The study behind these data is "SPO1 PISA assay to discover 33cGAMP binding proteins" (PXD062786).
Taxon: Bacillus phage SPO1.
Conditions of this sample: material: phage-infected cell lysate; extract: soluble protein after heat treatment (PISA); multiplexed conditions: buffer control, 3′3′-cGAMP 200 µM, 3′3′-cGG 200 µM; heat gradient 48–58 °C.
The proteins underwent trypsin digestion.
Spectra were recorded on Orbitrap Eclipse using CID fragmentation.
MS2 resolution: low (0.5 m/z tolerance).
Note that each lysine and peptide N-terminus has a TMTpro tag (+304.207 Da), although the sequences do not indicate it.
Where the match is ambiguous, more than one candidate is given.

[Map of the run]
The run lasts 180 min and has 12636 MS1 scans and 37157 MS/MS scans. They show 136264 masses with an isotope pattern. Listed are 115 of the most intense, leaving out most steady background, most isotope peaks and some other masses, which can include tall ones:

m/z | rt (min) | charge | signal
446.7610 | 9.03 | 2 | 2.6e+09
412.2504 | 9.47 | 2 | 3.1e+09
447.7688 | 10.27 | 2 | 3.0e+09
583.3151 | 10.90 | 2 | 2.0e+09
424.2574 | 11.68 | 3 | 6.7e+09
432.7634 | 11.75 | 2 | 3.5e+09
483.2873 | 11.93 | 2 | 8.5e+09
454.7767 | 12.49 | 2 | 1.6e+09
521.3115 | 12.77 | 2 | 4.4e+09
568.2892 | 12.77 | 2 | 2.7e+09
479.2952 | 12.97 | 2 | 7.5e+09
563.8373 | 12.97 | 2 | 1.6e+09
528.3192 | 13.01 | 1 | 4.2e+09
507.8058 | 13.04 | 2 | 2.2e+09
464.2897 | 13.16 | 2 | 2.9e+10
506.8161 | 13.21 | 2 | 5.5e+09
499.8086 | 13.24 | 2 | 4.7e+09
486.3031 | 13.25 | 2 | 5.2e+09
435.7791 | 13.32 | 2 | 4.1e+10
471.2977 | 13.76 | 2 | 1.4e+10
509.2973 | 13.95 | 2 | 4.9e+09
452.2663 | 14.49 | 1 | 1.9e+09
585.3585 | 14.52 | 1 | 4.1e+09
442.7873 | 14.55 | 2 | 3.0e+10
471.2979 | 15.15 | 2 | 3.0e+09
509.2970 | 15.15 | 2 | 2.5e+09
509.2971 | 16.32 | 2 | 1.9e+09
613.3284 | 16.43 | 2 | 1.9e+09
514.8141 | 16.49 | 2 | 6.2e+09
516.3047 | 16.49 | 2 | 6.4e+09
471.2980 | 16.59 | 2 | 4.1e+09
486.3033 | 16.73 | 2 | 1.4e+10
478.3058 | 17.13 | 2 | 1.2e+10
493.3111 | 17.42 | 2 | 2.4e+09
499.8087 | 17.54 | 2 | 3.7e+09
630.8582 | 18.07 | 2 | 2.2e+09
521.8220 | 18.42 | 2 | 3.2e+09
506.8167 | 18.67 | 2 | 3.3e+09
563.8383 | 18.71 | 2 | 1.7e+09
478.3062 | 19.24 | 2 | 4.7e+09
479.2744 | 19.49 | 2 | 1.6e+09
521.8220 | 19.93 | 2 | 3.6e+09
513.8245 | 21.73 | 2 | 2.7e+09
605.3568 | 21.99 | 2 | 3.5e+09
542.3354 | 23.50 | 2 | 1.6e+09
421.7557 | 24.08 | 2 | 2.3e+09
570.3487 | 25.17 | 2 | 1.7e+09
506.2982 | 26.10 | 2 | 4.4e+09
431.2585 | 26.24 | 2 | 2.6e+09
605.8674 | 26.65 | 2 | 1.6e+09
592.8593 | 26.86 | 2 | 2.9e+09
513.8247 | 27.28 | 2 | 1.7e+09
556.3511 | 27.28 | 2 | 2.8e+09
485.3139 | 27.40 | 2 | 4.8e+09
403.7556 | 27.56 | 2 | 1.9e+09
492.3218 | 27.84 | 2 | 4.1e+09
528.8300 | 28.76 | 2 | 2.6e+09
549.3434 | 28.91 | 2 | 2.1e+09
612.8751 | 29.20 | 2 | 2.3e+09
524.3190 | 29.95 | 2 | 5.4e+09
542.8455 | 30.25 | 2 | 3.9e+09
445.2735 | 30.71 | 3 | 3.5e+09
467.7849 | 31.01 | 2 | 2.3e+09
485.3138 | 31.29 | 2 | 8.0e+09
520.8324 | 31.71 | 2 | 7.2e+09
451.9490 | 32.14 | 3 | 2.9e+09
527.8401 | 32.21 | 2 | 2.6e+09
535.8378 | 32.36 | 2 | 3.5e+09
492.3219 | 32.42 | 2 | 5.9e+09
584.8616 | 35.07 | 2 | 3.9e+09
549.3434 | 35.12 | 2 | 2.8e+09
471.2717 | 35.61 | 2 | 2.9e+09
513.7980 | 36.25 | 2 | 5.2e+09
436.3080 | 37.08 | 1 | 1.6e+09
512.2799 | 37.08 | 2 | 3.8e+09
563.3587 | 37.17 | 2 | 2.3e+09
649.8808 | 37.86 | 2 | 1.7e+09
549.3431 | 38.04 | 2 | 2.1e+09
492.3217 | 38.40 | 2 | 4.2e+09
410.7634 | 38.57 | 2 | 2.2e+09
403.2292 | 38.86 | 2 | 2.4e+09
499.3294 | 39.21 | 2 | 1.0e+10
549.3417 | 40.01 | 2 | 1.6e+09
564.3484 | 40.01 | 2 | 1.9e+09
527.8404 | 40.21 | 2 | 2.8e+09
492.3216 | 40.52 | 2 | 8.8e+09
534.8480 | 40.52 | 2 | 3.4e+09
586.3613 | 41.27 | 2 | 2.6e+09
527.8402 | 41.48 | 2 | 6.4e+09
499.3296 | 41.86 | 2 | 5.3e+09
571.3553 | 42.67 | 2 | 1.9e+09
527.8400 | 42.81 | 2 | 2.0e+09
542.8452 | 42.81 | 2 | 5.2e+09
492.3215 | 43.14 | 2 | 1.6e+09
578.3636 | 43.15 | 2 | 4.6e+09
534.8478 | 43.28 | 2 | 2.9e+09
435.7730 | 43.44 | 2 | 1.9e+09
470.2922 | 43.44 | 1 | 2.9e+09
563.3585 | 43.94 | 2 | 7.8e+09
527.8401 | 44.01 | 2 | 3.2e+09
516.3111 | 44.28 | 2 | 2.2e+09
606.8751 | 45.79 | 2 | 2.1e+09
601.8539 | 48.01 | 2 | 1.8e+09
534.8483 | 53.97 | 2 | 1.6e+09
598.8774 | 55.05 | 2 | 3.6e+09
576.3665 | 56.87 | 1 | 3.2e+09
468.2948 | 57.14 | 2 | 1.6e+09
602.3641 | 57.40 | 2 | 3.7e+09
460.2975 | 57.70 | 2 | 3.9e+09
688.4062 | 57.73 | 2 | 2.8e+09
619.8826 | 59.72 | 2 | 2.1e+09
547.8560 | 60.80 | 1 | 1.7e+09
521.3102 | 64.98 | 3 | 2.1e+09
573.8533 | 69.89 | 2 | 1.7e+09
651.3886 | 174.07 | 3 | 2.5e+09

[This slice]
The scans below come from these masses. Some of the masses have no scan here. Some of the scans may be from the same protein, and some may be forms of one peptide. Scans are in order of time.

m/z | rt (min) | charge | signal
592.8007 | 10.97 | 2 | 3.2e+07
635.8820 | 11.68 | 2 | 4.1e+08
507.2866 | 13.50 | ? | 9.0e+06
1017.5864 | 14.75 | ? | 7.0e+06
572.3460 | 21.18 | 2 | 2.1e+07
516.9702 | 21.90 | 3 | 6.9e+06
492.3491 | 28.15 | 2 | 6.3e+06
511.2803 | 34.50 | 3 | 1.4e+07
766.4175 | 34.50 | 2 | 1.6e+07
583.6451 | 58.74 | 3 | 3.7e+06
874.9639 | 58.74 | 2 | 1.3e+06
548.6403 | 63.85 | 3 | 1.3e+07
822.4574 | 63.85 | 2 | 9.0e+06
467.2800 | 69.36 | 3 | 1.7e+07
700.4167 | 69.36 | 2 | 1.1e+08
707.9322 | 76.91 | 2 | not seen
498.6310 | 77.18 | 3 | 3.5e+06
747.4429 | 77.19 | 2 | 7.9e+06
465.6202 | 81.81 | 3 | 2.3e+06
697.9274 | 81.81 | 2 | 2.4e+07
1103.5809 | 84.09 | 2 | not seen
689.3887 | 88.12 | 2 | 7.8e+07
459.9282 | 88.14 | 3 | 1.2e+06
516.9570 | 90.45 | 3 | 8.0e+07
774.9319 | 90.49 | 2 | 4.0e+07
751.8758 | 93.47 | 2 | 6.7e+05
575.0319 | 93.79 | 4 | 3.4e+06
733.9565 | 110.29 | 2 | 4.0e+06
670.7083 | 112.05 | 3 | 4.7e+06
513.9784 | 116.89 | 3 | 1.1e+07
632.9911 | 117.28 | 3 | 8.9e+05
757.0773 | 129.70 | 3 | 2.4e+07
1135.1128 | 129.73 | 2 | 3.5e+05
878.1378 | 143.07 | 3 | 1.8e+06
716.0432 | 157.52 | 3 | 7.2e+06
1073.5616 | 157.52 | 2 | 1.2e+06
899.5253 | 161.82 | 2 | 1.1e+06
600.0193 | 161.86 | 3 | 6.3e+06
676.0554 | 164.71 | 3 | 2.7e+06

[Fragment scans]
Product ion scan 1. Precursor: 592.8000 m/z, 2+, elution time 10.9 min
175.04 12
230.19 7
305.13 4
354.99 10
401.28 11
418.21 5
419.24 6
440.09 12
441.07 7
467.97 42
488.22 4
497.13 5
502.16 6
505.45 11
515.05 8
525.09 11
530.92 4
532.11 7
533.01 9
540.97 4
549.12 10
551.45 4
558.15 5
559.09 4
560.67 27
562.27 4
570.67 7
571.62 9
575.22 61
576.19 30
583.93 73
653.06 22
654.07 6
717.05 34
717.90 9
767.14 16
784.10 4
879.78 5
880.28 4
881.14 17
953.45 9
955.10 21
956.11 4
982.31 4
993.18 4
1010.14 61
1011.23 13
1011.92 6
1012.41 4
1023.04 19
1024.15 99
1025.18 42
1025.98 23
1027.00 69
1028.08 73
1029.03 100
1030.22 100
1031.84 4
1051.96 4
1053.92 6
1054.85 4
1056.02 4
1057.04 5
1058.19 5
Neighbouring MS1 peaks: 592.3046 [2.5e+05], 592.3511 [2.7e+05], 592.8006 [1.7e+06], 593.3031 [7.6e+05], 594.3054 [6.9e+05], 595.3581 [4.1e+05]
Ions assigned: y1 175.04 | y4 532.11 | y6 717.05 | b1 467.97 | b2 525.09 | b3 653.06 | b4 767.14 | b5 881.14 | b6 1010.14 | y4-NH3 515.05 | b6-NH3 993.18 | a1 440.09 | a2 497.13 | a6 982.31 | p-H2O(2+) 583.93 | b3 13C 654.07 | y6 13C 717.90 | b6 13C 1011.23
Likeliest peptide: YGQNNER
Confidence: 99%

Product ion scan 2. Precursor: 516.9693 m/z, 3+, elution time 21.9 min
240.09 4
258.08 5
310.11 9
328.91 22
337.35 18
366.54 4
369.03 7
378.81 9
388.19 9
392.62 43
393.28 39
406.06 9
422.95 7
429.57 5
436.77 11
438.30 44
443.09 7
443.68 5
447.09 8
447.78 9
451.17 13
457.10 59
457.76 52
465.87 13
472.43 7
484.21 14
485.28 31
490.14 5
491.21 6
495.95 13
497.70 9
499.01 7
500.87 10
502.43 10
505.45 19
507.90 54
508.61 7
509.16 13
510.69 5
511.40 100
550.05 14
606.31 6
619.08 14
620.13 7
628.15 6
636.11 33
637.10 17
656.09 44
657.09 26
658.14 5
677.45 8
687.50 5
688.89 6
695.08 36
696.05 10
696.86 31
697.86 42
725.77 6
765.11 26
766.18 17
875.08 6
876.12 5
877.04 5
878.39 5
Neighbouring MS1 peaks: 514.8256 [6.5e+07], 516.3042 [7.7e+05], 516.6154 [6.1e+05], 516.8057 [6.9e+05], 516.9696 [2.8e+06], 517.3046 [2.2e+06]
Ions assigned: y1 451.17 | y2 507.90 | y3 636.11 | y4 765.11 | y5(2+) 447.09 | b1 406.06 | b3 656.09 | b4(2+) 392.62 | b5(2+) 457.10 | b7(2+) 550.05 | y2-H2O 490.14 | y3-NH3 619.08 | a3 628.15 | y3-NH3 13C 620.13 | y3 13C 637.10 | y4 13C 766.18
Likeliest peptide: TIHQEQGK
Confidence: 98%

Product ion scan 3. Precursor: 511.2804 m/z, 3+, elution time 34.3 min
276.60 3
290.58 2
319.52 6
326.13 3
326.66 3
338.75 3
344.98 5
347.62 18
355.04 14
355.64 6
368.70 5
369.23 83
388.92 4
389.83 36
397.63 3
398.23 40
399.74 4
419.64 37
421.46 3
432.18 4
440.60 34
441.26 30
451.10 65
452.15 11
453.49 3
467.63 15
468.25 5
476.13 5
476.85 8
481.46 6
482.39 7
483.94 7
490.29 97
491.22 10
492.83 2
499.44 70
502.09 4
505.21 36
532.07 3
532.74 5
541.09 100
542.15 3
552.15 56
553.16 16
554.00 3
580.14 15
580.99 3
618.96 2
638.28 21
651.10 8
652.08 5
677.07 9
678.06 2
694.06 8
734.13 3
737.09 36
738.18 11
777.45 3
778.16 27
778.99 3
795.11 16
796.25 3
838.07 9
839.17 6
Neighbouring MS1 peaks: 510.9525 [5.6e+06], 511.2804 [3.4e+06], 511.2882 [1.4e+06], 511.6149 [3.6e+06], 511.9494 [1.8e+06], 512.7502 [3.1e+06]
Ions assigned: y1 451.10 | y2 580.14 | y3 694.06 | y3(2+) 347.62 | y4 795.11 | y4(2+) 398.23 | b3 638.28 | b4 737.09 | b4(2+) 369.23 | b5 838.07 | b5(2+) 419.64 | b6(2+) 476.85 | b7(2+) 541.09 | y3-NH3 677.07 | y4-NH3 778.16 | b6-H2O(2+) 467.63 | p-H2O(3+) 505.21 | y1 13C 452.15 | y2 13C 580.99 | y3-NH3 13C 678.06 | b4 13C 738.18 | y4-NH3 13C 778.99 | y4 13C 796.25 | b5 13C 839.17
Likeliest peptide: DM(+15.99)AVTNEK
Confidence: 99%

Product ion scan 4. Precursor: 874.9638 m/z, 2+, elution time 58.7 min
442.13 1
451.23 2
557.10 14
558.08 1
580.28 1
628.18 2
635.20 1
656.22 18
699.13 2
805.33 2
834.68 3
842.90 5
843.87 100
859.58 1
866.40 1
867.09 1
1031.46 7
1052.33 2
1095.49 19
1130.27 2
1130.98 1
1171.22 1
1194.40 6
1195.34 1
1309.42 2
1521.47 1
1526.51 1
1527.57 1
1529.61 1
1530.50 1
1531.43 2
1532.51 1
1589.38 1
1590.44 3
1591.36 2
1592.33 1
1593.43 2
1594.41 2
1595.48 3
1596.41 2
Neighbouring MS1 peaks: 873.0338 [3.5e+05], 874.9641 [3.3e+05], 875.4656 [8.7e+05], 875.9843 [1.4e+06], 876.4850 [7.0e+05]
Ions assigned: none
Likeliest peptide: TM(+15.99)AELTSDEK
Confidence: 90%

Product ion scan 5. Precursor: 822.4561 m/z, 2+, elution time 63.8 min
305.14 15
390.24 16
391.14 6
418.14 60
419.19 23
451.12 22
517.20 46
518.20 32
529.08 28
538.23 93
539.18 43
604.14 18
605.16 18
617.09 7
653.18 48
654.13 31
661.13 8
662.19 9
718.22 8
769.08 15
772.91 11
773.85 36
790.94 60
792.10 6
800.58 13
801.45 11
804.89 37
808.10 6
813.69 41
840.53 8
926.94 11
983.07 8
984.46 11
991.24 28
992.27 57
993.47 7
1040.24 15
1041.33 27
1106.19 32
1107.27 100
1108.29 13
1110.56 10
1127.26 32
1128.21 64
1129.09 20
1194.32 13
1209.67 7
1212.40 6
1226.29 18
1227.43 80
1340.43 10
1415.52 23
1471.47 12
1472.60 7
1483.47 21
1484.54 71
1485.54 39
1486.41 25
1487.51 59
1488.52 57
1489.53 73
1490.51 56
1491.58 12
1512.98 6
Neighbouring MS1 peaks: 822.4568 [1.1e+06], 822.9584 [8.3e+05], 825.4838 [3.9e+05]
Ions assigned: y1 451.12 | y2 538.23 | y3 653.18 | y7 983.07 | y8 1040.24 | y9 1127.26 | y10 1226.29 | b1 418.14 | b2 517.20 | b3 604.14 | b4 661.13 | b5 718.22 | b8 991.24 | b9 1106.19 | y5-NH3 808.10 | a1 390.24 | p-H2O(2+) 813.69 | b1 13C 419.19 | y2 13C 539.18
Likeliest peptide: LVSGGTGDDSK
Confidence: 99%

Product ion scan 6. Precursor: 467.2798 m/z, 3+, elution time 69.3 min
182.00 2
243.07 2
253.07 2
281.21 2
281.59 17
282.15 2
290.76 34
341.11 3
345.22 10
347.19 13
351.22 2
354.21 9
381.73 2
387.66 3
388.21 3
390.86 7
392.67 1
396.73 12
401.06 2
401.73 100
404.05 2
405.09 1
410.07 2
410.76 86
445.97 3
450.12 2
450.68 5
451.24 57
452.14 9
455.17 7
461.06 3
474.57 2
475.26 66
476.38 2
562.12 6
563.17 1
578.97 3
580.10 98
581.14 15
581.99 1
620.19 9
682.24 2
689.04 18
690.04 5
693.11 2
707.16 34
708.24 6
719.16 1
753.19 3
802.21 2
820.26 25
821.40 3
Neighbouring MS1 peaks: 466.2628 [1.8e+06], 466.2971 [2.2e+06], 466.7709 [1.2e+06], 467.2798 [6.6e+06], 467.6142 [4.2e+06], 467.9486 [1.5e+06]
Ions assigned: y1 451.24 | y2 580.10 | y2(2+) 290.76 | y3(2+) 347.19 | y4(2+) 390.86 | y5(2+) 455.17 | b1 404.05 | b3 620.19 | b4 707.16 | b4(2+) 354.21 | b5 820.26 | b5(2+) 410.76 | b6(2+) 475.26 | y2-H2O 562.12 | b4-H2O(2+) 345.22 | b5-H2O(2+) 401.73 | y1 13C 452.14 | y2-H2O 13C 563.17 | y2 13C 581.14 | b4 13C 708.24 | b5 13C 821.40
Likeliest peptide: VSESIEK
Confidence: 99%

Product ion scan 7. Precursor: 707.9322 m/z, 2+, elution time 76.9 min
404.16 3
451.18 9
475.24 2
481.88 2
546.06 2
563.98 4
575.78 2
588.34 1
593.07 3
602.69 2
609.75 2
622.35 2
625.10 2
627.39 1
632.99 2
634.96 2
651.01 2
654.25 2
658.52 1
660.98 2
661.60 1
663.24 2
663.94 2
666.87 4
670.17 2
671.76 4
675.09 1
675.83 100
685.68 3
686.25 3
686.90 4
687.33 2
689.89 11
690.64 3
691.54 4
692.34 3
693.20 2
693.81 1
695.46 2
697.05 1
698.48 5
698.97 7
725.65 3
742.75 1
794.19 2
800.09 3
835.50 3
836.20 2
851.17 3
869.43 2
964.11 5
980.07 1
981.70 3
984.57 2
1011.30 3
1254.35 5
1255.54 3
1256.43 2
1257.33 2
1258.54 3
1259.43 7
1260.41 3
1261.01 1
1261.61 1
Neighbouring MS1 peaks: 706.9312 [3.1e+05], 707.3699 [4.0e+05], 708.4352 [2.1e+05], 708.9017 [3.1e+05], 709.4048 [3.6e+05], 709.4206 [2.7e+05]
Ions assigned: y1 451.18 | y2 563.98 | y7 1011.30 | b1 404.16 | b7 964.11
Likeliest peptide: VAASM(+15.99)ALK
Confidence: 90%

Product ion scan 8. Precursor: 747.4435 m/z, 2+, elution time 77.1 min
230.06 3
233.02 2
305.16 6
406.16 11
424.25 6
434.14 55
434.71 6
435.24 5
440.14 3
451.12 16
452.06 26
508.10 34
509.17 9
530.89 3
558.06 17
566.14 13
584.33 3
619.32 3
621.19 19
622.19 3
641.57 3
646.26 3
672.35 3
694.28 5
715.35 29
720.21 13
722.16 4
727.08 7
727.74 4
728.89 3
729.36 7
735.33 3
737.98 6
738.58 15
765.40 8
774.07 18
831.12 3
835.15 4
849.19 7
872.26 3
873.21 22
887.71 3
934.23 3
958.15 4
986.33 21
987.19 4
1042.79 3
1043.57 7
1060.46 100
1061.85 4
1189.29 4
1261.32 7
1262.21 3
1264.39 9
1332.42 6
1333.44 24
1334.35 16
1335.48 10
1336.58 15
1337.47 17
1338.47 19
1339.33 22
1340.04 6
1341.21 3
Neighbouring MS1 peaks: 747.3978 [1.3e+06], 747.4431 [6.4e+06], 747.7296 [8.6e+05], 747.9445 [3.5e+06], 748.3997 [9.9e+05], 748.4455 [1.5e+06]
Ions assigned: y1 451.12 | y2 508.10 | y3 621.19 | y4 720.21 | y7 1060.46 | b1 434.14 | b4 774.07 | b5 873.21 | b6 986.33 | a1 406.16 | y2 13C 509.17 | y3 13C 622.19 | b6 13C 987.19
Likeliest peptide: EPNEVIGK
Confidence: 99%

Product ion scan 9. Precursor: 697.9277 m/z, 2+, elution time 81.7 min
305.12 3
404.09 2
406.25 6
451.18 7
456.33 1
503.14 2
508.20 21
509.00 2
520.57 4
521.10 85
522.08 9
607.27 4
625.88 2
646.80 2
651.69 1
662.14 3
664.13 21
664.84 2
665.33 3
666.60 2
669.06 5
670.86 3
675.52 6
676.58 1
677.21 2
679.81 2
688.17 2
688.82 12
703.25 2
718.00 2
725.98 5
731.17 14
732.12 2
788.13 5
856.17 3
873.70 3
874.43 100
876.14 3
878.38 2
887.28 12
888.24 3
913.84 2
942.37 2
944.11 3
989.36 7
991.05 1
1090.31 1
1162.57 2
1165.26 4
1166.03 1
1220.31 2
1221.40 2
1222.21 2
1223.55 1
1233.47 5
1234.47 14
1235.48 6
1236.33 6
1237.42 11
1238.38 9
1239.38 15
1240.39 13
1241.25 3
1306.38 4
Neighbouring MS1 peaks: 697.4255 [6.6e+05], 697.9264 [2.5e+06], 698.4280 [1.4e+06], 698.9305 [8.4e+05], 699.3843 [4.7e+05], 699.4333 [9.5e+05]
Ions assigned: y1 451.18 | y2 508.20 | y3 607.27 | y4 664.13 | y6 874.43 | y7 989.36 | b1 406.25 | b2 521.10 | b4 731.17 | b5 788.13 | b6 887.28 | p-H2O(2+) 688.82 | y2 13C 509.00 | b2 13C 522.08 | b4 13C 732.12 | b6 13C 888.24
Likeliest peptide: TDPIGVGK
Confidence: 99%

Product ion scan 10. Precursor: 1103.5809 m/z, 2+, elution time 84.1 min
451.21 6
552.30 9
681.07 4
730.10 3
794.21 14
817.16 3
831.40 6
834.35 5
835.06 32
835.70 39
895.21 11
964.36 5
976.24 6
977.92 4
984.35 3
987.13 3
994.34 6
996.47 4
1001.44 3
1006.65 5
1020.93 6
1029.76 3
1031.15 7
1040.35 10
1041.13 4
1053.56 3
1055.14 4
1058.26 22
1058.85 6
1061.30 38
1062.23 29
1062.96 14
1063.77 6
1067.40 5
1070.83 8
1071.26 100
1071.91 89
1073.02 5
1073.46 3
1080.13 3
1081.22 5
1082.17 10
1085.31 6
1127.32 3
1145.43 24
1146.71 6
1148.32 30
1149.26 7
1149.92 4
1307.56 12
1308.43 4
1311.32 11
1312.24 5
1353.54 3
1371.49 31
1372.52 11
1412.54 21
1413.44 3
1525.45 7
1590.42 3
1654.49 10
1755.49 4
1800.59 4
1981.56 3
Ions assigned: y1 451.21 | y2 552.30 | y5 835.06 | y6 964.36 | y7 1061.30 | y8 1148.32 | y9 1311.32 | y10 1412.54 | y13 1800.59 | b4 794.21 | b5 895.21 | b6 1058.26 | b7 1145.43 | b9 1371.49 | b12 1654.49 | b13 1755.49 | y5-H2O 817.16 | b6-H2O 1040.35 | b7-H2O 1127.32 | b9-H2O 1353.54 | y7 13C 1062.23 | y8 13C 1149.26 | y9 13C 1312.24 | b9 13C 1372.52 | y10 13C 1413.44
Likeliest peptide: TM(+15.99)QLTYSPEPGETK
Confidence: 99%

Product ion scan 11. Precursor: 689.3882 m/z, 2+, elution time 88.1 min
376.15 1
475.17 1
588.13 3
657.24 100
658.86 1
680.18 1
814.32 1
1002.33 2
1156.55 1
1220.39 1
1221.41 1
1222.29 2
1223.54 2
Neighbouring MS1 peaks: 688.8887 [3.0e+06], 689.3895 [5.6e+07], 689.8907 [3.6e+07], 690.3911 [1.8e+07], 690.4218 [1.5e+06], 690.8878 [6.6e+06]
Ions assigned: b2 475.17 | b3 588.13 | b5 814.32 | a4 657.24
Likeliest peptide: AVLPEM(+15.99)IER
Confidence: 90%

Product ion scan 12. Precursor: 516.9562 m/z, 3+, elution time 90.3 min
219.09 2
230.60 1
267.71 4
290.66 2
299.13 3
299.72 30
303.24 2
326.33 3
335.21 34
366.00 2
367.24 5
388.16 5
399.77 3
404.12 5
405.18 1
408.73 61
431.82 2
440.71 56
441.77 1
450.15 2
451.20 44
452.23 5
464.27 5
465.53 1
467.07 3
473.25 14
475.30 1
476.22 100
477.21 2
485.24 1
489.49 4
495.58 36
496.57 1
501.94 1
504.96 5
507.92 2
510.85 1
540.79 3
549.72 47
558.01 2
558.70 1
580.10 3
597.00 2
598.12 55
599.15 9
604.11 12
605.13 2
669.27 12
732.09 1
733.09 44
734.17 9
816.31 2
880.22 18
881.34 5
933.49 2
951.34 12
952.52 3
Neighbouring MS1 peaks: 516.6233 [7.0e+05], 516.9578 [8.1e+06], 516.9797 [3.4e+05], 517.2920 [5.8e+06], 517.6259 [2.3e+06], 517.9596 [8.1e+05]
Ions assigned: y1 451.20 | y2 598.12 | y2(2+) 299.72 | y3 669.27 | y3(2+) 335.21 | y4(2+) 408.73 | y5(2+) 473.25 | y7(2+) 558.01 | b2 504.96 | b3 604.11 | b4 733.09 | b4(2+) 367.24 | b5 880.22 | b5(2+) 440.71 | b6 951.34 | b6(2+) 476.22 | b7(2+) 549.72 | y2-H2O 580.10 | b6-H2O(2+) 467.07 | y1 13C 452.23 | y2 13C 599.15 | b3 13C 605.13 | b4 13C 734.17 | b5 13C 881.34 | b6 13C 952.52
Likeliest peptide: EAVEFAM(+15.99)K
Confidence: 99%

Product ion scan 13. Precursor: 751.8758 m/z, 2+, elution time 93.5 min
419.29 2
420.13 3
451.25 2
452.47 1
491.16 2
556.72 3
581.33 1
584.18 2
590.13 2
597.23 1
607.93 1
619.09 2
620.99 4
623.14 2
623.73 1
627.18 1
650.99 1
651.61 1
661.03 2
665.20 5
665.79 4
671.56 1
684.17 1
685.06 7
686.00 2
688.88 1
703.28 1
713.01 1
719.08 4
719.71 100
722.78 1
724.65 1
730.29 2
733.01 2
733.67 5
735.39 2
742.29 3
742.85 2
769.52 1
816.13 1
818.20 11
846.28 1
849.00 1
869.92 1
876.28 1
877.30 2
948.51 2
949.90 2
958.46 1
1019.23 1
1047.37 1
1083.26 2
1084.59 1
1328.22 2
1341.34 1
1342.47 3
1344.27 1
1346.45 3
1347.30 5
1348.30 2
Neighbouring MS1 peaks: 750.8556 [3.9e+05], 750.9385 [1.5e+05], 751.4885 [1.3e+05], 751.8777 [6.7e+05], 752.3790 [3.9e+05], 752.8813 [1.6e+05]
Ions assigned: y5 685.06 | b1 420.13 | b5 818.20 | p-H2O(2+) 742.85 | y5 13C 686.00
Likeliest peptide: DAVIDFM(+15.99)SER
Confidence: 90%

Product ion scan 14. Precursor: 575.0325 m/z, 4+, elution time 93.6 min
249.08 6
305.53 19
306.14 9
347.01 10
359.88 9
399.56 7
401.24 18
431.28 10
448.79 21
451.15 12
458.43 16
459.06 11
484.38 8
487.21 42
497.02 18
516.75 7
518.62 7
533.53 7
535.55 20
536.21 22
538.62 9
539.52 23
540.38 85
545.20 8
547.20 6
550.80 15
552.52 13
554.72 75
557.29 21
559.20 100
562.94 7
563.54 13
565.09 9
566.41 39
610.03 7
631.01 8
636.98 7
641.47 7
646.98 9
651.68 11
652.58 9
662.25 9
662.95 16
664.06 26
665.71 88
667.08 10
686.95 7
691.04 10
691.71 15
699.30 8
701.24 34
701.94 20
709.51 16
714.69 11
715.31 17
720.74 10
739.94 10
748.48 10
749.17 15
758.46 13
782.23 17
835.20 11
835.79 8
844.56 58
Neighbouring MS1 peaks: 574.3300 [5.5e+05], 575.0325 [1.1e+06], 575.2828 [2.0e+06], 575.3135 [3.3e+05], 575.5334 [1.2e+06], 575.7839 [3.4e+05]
Ions assigned: none
Likeliest peptide: no confident match

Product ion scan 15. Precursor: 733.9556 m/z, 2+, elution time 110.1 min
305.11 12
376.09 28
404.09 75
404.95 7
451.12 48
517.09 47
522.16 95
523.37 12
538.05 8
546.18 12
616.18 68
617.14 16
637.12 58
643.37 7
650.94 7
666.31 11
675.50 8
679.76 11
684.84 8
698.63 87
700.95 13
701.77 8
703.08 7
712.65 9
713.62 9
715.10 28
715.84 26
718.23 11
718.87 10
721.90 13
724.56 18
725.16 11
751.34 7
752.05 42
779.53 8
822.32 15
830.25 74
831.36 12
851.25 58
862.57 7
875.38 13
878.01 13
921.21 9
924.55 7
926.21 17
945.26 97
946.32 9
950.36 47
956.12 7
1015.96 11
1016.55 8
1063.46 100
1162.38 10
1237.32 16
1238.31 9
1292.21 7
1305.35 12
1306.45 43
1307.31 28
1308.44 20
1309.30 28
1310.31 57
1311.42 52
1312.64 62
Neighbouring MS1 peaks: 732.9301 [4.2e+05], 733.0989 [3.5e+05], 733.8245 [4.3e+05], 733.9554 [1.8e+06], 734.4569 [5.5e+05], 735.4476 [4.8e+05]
Ions assigned: y1 451.12 | y2 522.16 | y3 637.12 | y4 752.05 | y5 851.25 | y6 950.36 | y7 1063.46 | b1 404.09 | b2 517.09 | b3 616.18 | b5 830.25 | b6 945.26 | b7 1016.55 | a1 376.09 | p-H2O(2+) 724.56 | b1 13C 404.95 | b3 13C 617.14 | b5 13C 831.36 | b6 13C 946.32
Likeliest peptide: VLVVDDAK
Confidence: 99%

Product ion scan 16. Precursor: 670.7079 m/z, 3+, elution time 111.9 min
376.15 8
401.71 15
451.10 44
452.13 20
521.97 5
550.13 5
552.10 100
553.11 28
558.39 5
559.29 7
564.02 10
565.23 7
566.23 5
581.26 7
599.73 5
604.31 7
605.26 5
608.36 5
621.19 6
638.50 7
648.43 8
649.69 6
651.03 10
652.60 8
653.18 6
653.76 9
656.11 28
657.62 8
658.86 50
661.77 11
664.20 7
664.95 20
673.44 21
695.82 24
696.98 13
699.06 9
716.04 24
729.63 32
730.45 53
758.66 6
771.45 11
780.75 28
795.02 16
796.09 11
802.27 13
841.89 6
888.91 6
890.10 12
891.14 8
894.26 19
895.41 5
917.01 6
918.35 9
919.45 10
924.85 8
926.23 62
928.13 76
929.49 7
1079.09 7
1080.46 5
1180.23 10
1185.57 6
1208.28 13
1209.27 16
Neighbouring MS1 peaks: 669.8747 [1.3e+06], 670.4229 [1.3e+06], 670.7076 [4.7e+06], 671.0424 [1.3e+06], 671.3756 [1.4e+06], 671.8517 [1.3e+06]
Ions assigned: y1 451.10 | y2 552.10 | y4 802.27 | y4(2+) 401.71 | y8(2+) 608.36 | y9(2+) 657.62 | b2 581.26 | b4 795.02 | b5 894.26 | b8 1208.28 | b9(2+) 673.44 | b10(2+) 729.63 | b11(2+) 780.75 | b5 13C 895.41
Likeliest peptide: FEDVVGQEHITK
Confidence: 99%

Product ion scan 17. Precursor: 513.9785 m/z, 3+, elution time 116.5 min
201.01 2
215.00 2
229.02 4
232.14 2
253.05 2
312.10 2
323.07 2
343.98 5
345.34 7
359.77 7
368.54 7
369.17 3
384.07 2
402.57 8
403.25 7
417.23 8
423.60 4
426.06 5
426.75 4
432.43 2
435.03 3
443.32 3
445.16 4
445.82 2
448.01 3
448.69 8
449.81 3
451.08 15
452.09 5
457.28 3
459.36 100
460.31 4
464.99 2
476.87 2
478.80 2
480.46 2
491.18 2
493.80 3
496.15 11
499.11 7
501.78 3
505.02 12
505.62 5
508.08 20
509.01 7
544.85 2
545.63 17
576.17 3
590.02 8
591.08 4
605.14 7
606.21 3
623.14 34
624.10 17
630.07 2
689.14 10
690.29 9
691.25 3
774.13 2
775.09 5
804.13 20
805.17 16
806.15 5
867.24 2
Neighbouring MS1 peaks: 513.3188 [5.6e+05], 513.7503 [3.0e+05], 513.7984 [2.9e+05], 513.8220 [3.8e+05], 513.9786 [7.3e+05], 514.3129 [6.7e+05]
Ions assigned: y1 451.08 | y2 508.08 | y3 623.14 | y4(2+) 368.54 | y5(2+) 426.06 | b4 689.14 | b5 804.13 | b5(2+) 402.57 | b6(2+) 459.36 | b8(2+) 545.63 | y3-H2O 605.14 | y5-H2O(2+) 417.23 | y1 13C 452.09 | y2 13C 509.01 | y3-H2O 13C 606.21 | y3 13C 624.10
Likeliest peptide: ATLVDIDGK
Confidence: 99%

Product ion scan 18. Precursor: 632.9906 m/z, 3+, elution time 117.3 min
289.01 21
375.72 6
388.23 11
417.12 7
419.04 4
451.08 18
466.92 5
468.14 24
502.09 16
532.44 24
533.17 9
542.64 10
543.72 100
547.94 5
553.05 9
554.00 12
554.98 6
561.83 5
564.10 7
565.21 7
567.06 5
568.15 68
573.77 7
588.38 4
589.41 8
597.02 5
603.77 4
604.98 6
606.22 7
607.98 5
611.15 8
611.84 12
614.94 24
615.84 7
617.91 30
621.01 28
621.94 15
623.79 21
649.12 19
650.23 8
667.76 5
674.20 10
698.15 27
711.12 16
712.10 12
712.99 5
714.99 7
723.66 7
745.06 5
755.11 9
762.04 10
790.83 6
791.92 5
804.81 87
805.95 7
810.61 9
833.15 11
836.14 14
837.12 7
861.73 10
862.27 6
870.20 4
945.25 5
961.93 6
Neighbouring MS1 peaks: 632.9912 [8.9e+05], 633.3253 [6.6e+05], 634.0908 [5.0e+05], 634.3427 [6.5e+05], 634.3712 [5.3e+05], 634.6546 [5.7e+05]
Ions assigned: y2 289.01 | y3 388.23 | y4 502.09 | y5 649.12 | y6 762.04 | y7 833.15 | y7(2+) 417.12 | b5 836.14 | b8(2+) 568.15 | b10(2+) 698.15 | b11(2+) 755.11 | b12(2+) 804.81 | b13(2+) 861.73 | a3 606.22 | y5 13C 650.23 | b5 13C 837.12
Likeliest peptide: TVESDVEALM(+15.99)NVNR
Confidence: 90%

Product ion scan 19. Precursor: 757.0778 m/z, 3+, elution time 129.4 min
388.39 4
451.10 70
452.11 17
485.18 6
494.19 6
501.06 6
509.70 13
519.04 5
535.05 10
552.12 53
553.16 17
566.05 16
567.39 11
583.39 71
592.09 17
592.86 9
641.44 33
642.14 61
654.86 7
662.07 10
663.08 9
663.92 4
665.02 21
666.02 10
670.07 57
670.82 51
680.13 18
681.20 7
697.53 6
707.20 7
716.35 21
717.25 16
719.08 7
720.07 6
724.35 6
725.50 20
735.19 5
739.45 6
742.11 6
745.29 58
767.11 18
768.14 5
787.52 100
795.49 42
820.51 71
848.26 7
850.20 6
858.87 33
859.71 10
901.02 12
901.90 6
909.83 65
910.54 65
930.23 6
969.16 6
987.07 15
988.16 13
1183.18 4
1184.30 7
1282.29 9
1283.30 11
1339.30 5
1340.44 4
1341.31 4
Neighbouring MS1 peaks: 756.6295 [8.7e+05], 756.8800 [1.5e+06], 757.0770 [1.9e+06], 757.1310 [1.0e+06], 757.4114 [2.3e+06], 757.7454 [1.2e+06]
Ions assigned: y1 451.10 | y2 552.12 | y3 680.13 | y5 930.23 | y6(2+) 494.19 | b2 519.04 | b4 719.08 | b5 848.26 | b9 1282.29 | b9(2+) 642.14 | b10(2+) 670.07 | b12(2+) 795.49 | b14(2+) 909.83 | b2-H2O 501.06 | b7-H2O(2+) 509.70 | b13-H2O(2+) 850.20 | y2-NH3 or y7-NH3(2+) 535.05 | a3 or b8(2+) 592.09 | y1 13C 452.11 | y2 13C 553.16 | y3 13C 681.20
Likeliest peptide: DVTVESTFVGYSQTK
Confidence: 99%

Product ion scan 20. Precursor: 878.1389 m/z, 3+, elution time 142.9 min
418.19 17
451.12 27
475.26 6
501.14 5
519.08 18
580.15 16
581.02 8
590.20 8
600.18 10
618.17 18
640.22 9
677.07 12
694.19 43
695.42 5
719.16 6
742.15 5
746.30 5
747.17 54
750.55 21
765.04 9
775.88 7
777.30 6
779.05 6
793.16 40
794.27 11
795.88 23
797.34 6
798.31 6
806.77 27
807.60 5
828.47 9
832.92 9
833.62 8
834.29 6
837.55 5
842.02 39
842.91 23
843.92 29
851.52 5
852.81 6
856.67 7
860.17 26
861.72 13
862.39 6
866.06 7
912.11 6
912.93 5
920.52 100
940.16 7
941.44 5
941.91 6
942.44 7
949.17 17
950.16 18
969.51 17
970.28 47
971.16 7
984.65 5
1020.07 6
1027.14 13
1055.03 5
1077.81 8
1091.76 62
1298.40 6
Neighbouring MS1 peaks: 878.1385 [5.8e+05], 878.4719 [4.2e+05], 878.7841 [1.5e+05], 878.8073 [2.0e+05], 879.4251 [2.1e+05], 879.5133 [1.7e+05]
Ions assigned: y1 451.12 | y2 580.15 | y3 694.19 | y4 793.16 | y6(2+) 475.26 | b12(2+) 750.55 | b13(2+) 806.77 | b14(2+) 842.02 | b16(2+) 920.52 | b17(2+) 970.28 | b18(2+) 1027.14 | b19(2+) 1091.76 | b10-H2O(2+) 640.22 | b15-H2O(2+) 861.72 | y2 13C 581.02 | y4 13C 794.27
Likeliest peptide: TYGSNINGSVSDIAGVVNEK
Confidence: 90%

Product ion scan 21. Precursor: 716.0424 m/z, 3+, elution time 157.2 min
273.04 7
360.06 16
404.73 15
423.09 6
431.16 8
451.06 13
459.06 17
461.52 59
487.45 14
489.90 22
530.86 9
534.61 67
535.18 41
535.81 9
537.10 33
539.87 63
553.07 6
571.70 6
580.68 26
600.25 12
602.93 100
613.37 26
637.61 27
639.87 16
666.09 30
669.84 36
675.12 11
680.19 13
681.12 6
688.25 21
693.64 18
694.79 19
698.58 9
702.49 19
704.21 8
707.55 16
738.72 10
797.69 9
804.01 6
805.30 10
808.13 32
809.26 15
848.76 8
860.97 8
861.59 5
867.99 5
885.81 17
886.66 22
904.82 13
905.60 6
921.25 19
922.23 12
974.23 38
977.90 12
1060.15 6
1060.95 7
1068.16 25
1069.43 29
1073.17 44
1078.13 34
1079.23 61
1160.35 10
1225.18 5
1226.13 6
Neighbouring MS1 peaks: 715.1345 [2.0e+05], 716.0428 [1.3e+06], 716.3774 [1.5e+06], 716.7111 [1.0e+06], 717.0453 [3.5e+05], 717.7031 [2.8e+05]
Ions assigned: y7 867.99 | y9 1078.13 | y9(2+) 539.87 | y10 1225.18 | y10(2+) 613.37 | y11(2+) 669.84 | b3 680.19 | b4 808.13 | b5 921.25 | b6 1068.16 | b6(2+) 534.61 | b8(2+) 639.87 | b9(2+) 704.21 | b13(2+) 904.82 | y9-H2O 1060.15 | b3 13C 681.12 | b4 13C 809.26 | b5 13C 922.23
Likeliest peptide: LYVQIM(+15.99)PLEDANTYR
Confidence: 90%

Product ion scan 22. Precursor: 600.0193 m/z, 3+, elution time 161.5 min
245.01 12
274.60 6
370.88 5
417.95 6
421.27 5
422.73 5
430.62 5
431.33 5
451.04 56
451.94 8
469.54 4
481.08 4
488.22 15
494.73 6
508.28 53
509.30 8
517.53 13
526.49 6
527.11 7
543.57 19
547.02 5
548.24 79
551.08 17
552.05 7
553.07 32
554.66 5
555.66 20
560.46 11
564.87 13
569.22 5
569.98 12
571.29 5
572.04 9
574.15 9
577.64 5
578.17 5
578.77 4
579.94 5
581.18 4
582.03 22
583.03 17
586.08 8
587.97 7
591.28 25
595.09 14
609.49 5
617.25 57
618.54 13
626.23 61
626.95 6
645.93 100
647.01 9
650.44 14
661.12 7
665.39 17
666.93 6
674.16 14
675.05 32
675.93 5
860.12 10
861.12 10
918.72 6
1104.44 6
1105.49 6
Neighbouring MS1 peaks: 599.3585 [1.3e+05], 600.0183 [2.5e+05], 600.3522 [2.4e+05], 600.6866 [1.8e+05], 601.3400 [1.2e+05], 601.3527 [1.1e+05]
Ions assigned: y1 451.04 | y2 508.28 | y3 595.09 | y6(2+) 469.54 | y8(2+) 569.98 | b1 417.95 | b5 860.12 | b5(2+) 430.62 | b6(2+) 488.22 | b7 1104.44 | b7(2+) 553.07 | b9(2+) 645.93 | b10(2+) 674.16 | y3-NH3 578.17 | b7-H2O(2+) 543.57 | b10-H2O(2+) 665.39 | y1 13C 451.94 | y2 13C 509.30
Likeliest peptide: LLESIDEVSGK
Confidence: 99%

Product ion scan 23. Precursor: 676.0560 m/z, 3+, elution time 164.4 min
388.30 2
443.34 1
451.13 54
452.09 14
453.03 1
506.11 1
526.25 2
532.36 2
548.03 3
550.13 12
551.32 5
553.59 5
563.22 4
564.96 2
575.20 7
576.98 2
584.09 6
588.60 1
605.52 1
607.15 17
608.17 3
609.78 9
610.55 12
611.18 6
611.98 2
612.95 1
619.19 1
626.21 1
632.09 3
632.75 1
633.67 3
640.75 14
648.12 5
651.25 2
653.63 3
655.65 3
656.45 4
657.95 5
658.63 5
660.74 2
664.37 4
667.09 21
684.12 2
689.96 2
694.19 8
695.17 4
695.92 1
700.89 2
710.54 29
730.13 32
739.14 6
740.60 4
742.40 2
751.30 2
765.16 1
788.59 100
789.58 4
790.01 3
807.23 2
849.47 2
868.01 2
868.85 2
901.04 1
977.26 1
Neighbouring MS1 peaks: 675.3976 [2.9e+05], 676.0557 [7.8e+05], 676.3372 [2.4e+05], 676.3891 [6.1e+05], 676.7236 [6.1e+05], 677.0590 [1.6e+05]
Ions assigned: y1 451.13 | y2 550.13 | y3 607.15 | y4 694.19 | b7(2+) 553.59 | b8(2+) 610.55 | b9(2+) 667.09 | b12(2+) 788.59 | b11-H2O(2+) 730.13 | b10(2+) or y10(2+) 710.54 | y1 13C 452.09 | y2 13C 551.32 | y3 13C 608.17 | y4 13C 695.17
Likeliest peptide: VSDEELEIISGVK
Confidence: 99%

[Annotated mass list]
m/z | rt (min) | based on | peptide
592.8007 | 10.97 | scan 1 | YGQNNER
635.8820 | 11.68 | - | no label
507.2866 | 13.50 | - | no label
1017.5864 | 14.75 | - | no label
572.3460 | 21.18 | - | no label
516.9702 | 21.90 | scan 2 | TIHQEQGK
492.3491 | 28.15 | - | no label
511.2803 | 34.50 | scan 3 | DM(+15.99)AVTNEK
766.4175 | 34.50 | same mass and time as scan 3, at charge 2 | DM(+15.99)AVTNEK
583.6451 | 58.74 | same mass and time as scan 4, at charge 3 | TM(+15.99)AELTSDEK
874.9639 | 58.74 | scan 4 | TM(+15.99)AELTSDEK
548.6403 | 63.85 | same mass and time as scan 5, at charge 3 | LVSGGTGDDSK
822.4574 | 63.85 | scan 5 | LVSGGTGDDSK
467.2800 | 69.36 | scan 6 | VSESIEK
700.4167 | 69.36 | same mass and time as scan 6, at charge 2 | VSESIEK
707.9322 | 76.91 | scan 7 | VAASM(+15.99)ALK
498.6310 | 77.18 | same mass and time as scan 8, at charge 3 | EPNEVIGK
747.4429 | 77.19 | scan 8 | EPNEVIGK
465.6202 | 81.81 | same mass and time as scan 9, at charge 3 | TDPIGVGK
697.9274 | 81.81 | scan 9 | TDPIGVGK
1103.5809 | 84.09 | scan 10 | TM(+15.99)QLTYSPEPGETK
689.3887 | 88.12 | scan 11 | AVLPEM(+15.99)IER
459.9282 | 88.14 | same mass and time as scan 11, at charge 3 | AVLPEM(+15.99)IER
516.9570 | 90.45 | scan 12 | EAVEFAM(+15.99)K
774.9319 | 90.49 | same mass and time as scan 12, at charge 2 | EAVEFAM(+15.99)K
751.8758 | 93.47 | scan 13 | DAVIDFM(+15.99)SER
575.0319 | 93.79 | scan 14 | no label
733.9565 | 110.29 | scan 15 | VLVVDDAK
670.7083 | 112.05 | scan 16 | FEDVVGQEHITK
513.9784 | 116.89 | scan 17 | ATLVDIDGK
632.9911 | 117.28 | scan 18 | TVESDVEALM(+15.99)NVNR
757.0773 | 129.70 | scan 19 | DVTVESTFVGYSQTK
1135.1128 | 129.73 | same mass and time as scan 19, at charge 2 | DVTVESTFVGYSQTK
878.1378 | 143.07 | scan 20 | TYGSNINGSVSDIAGVVNEK
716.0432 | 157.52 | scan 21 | LYVQIM(+15.99)PLEDANTYR
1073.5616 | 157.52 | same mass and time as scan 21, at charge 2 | LYVQIM(+15.99)PLEDANTYR
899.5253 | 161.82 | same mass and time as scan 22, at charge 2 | LLESIDEVSGK
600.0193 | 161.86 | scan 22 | LLESIDEVSGK
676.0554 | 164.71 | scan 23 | VSDEELEIISGVK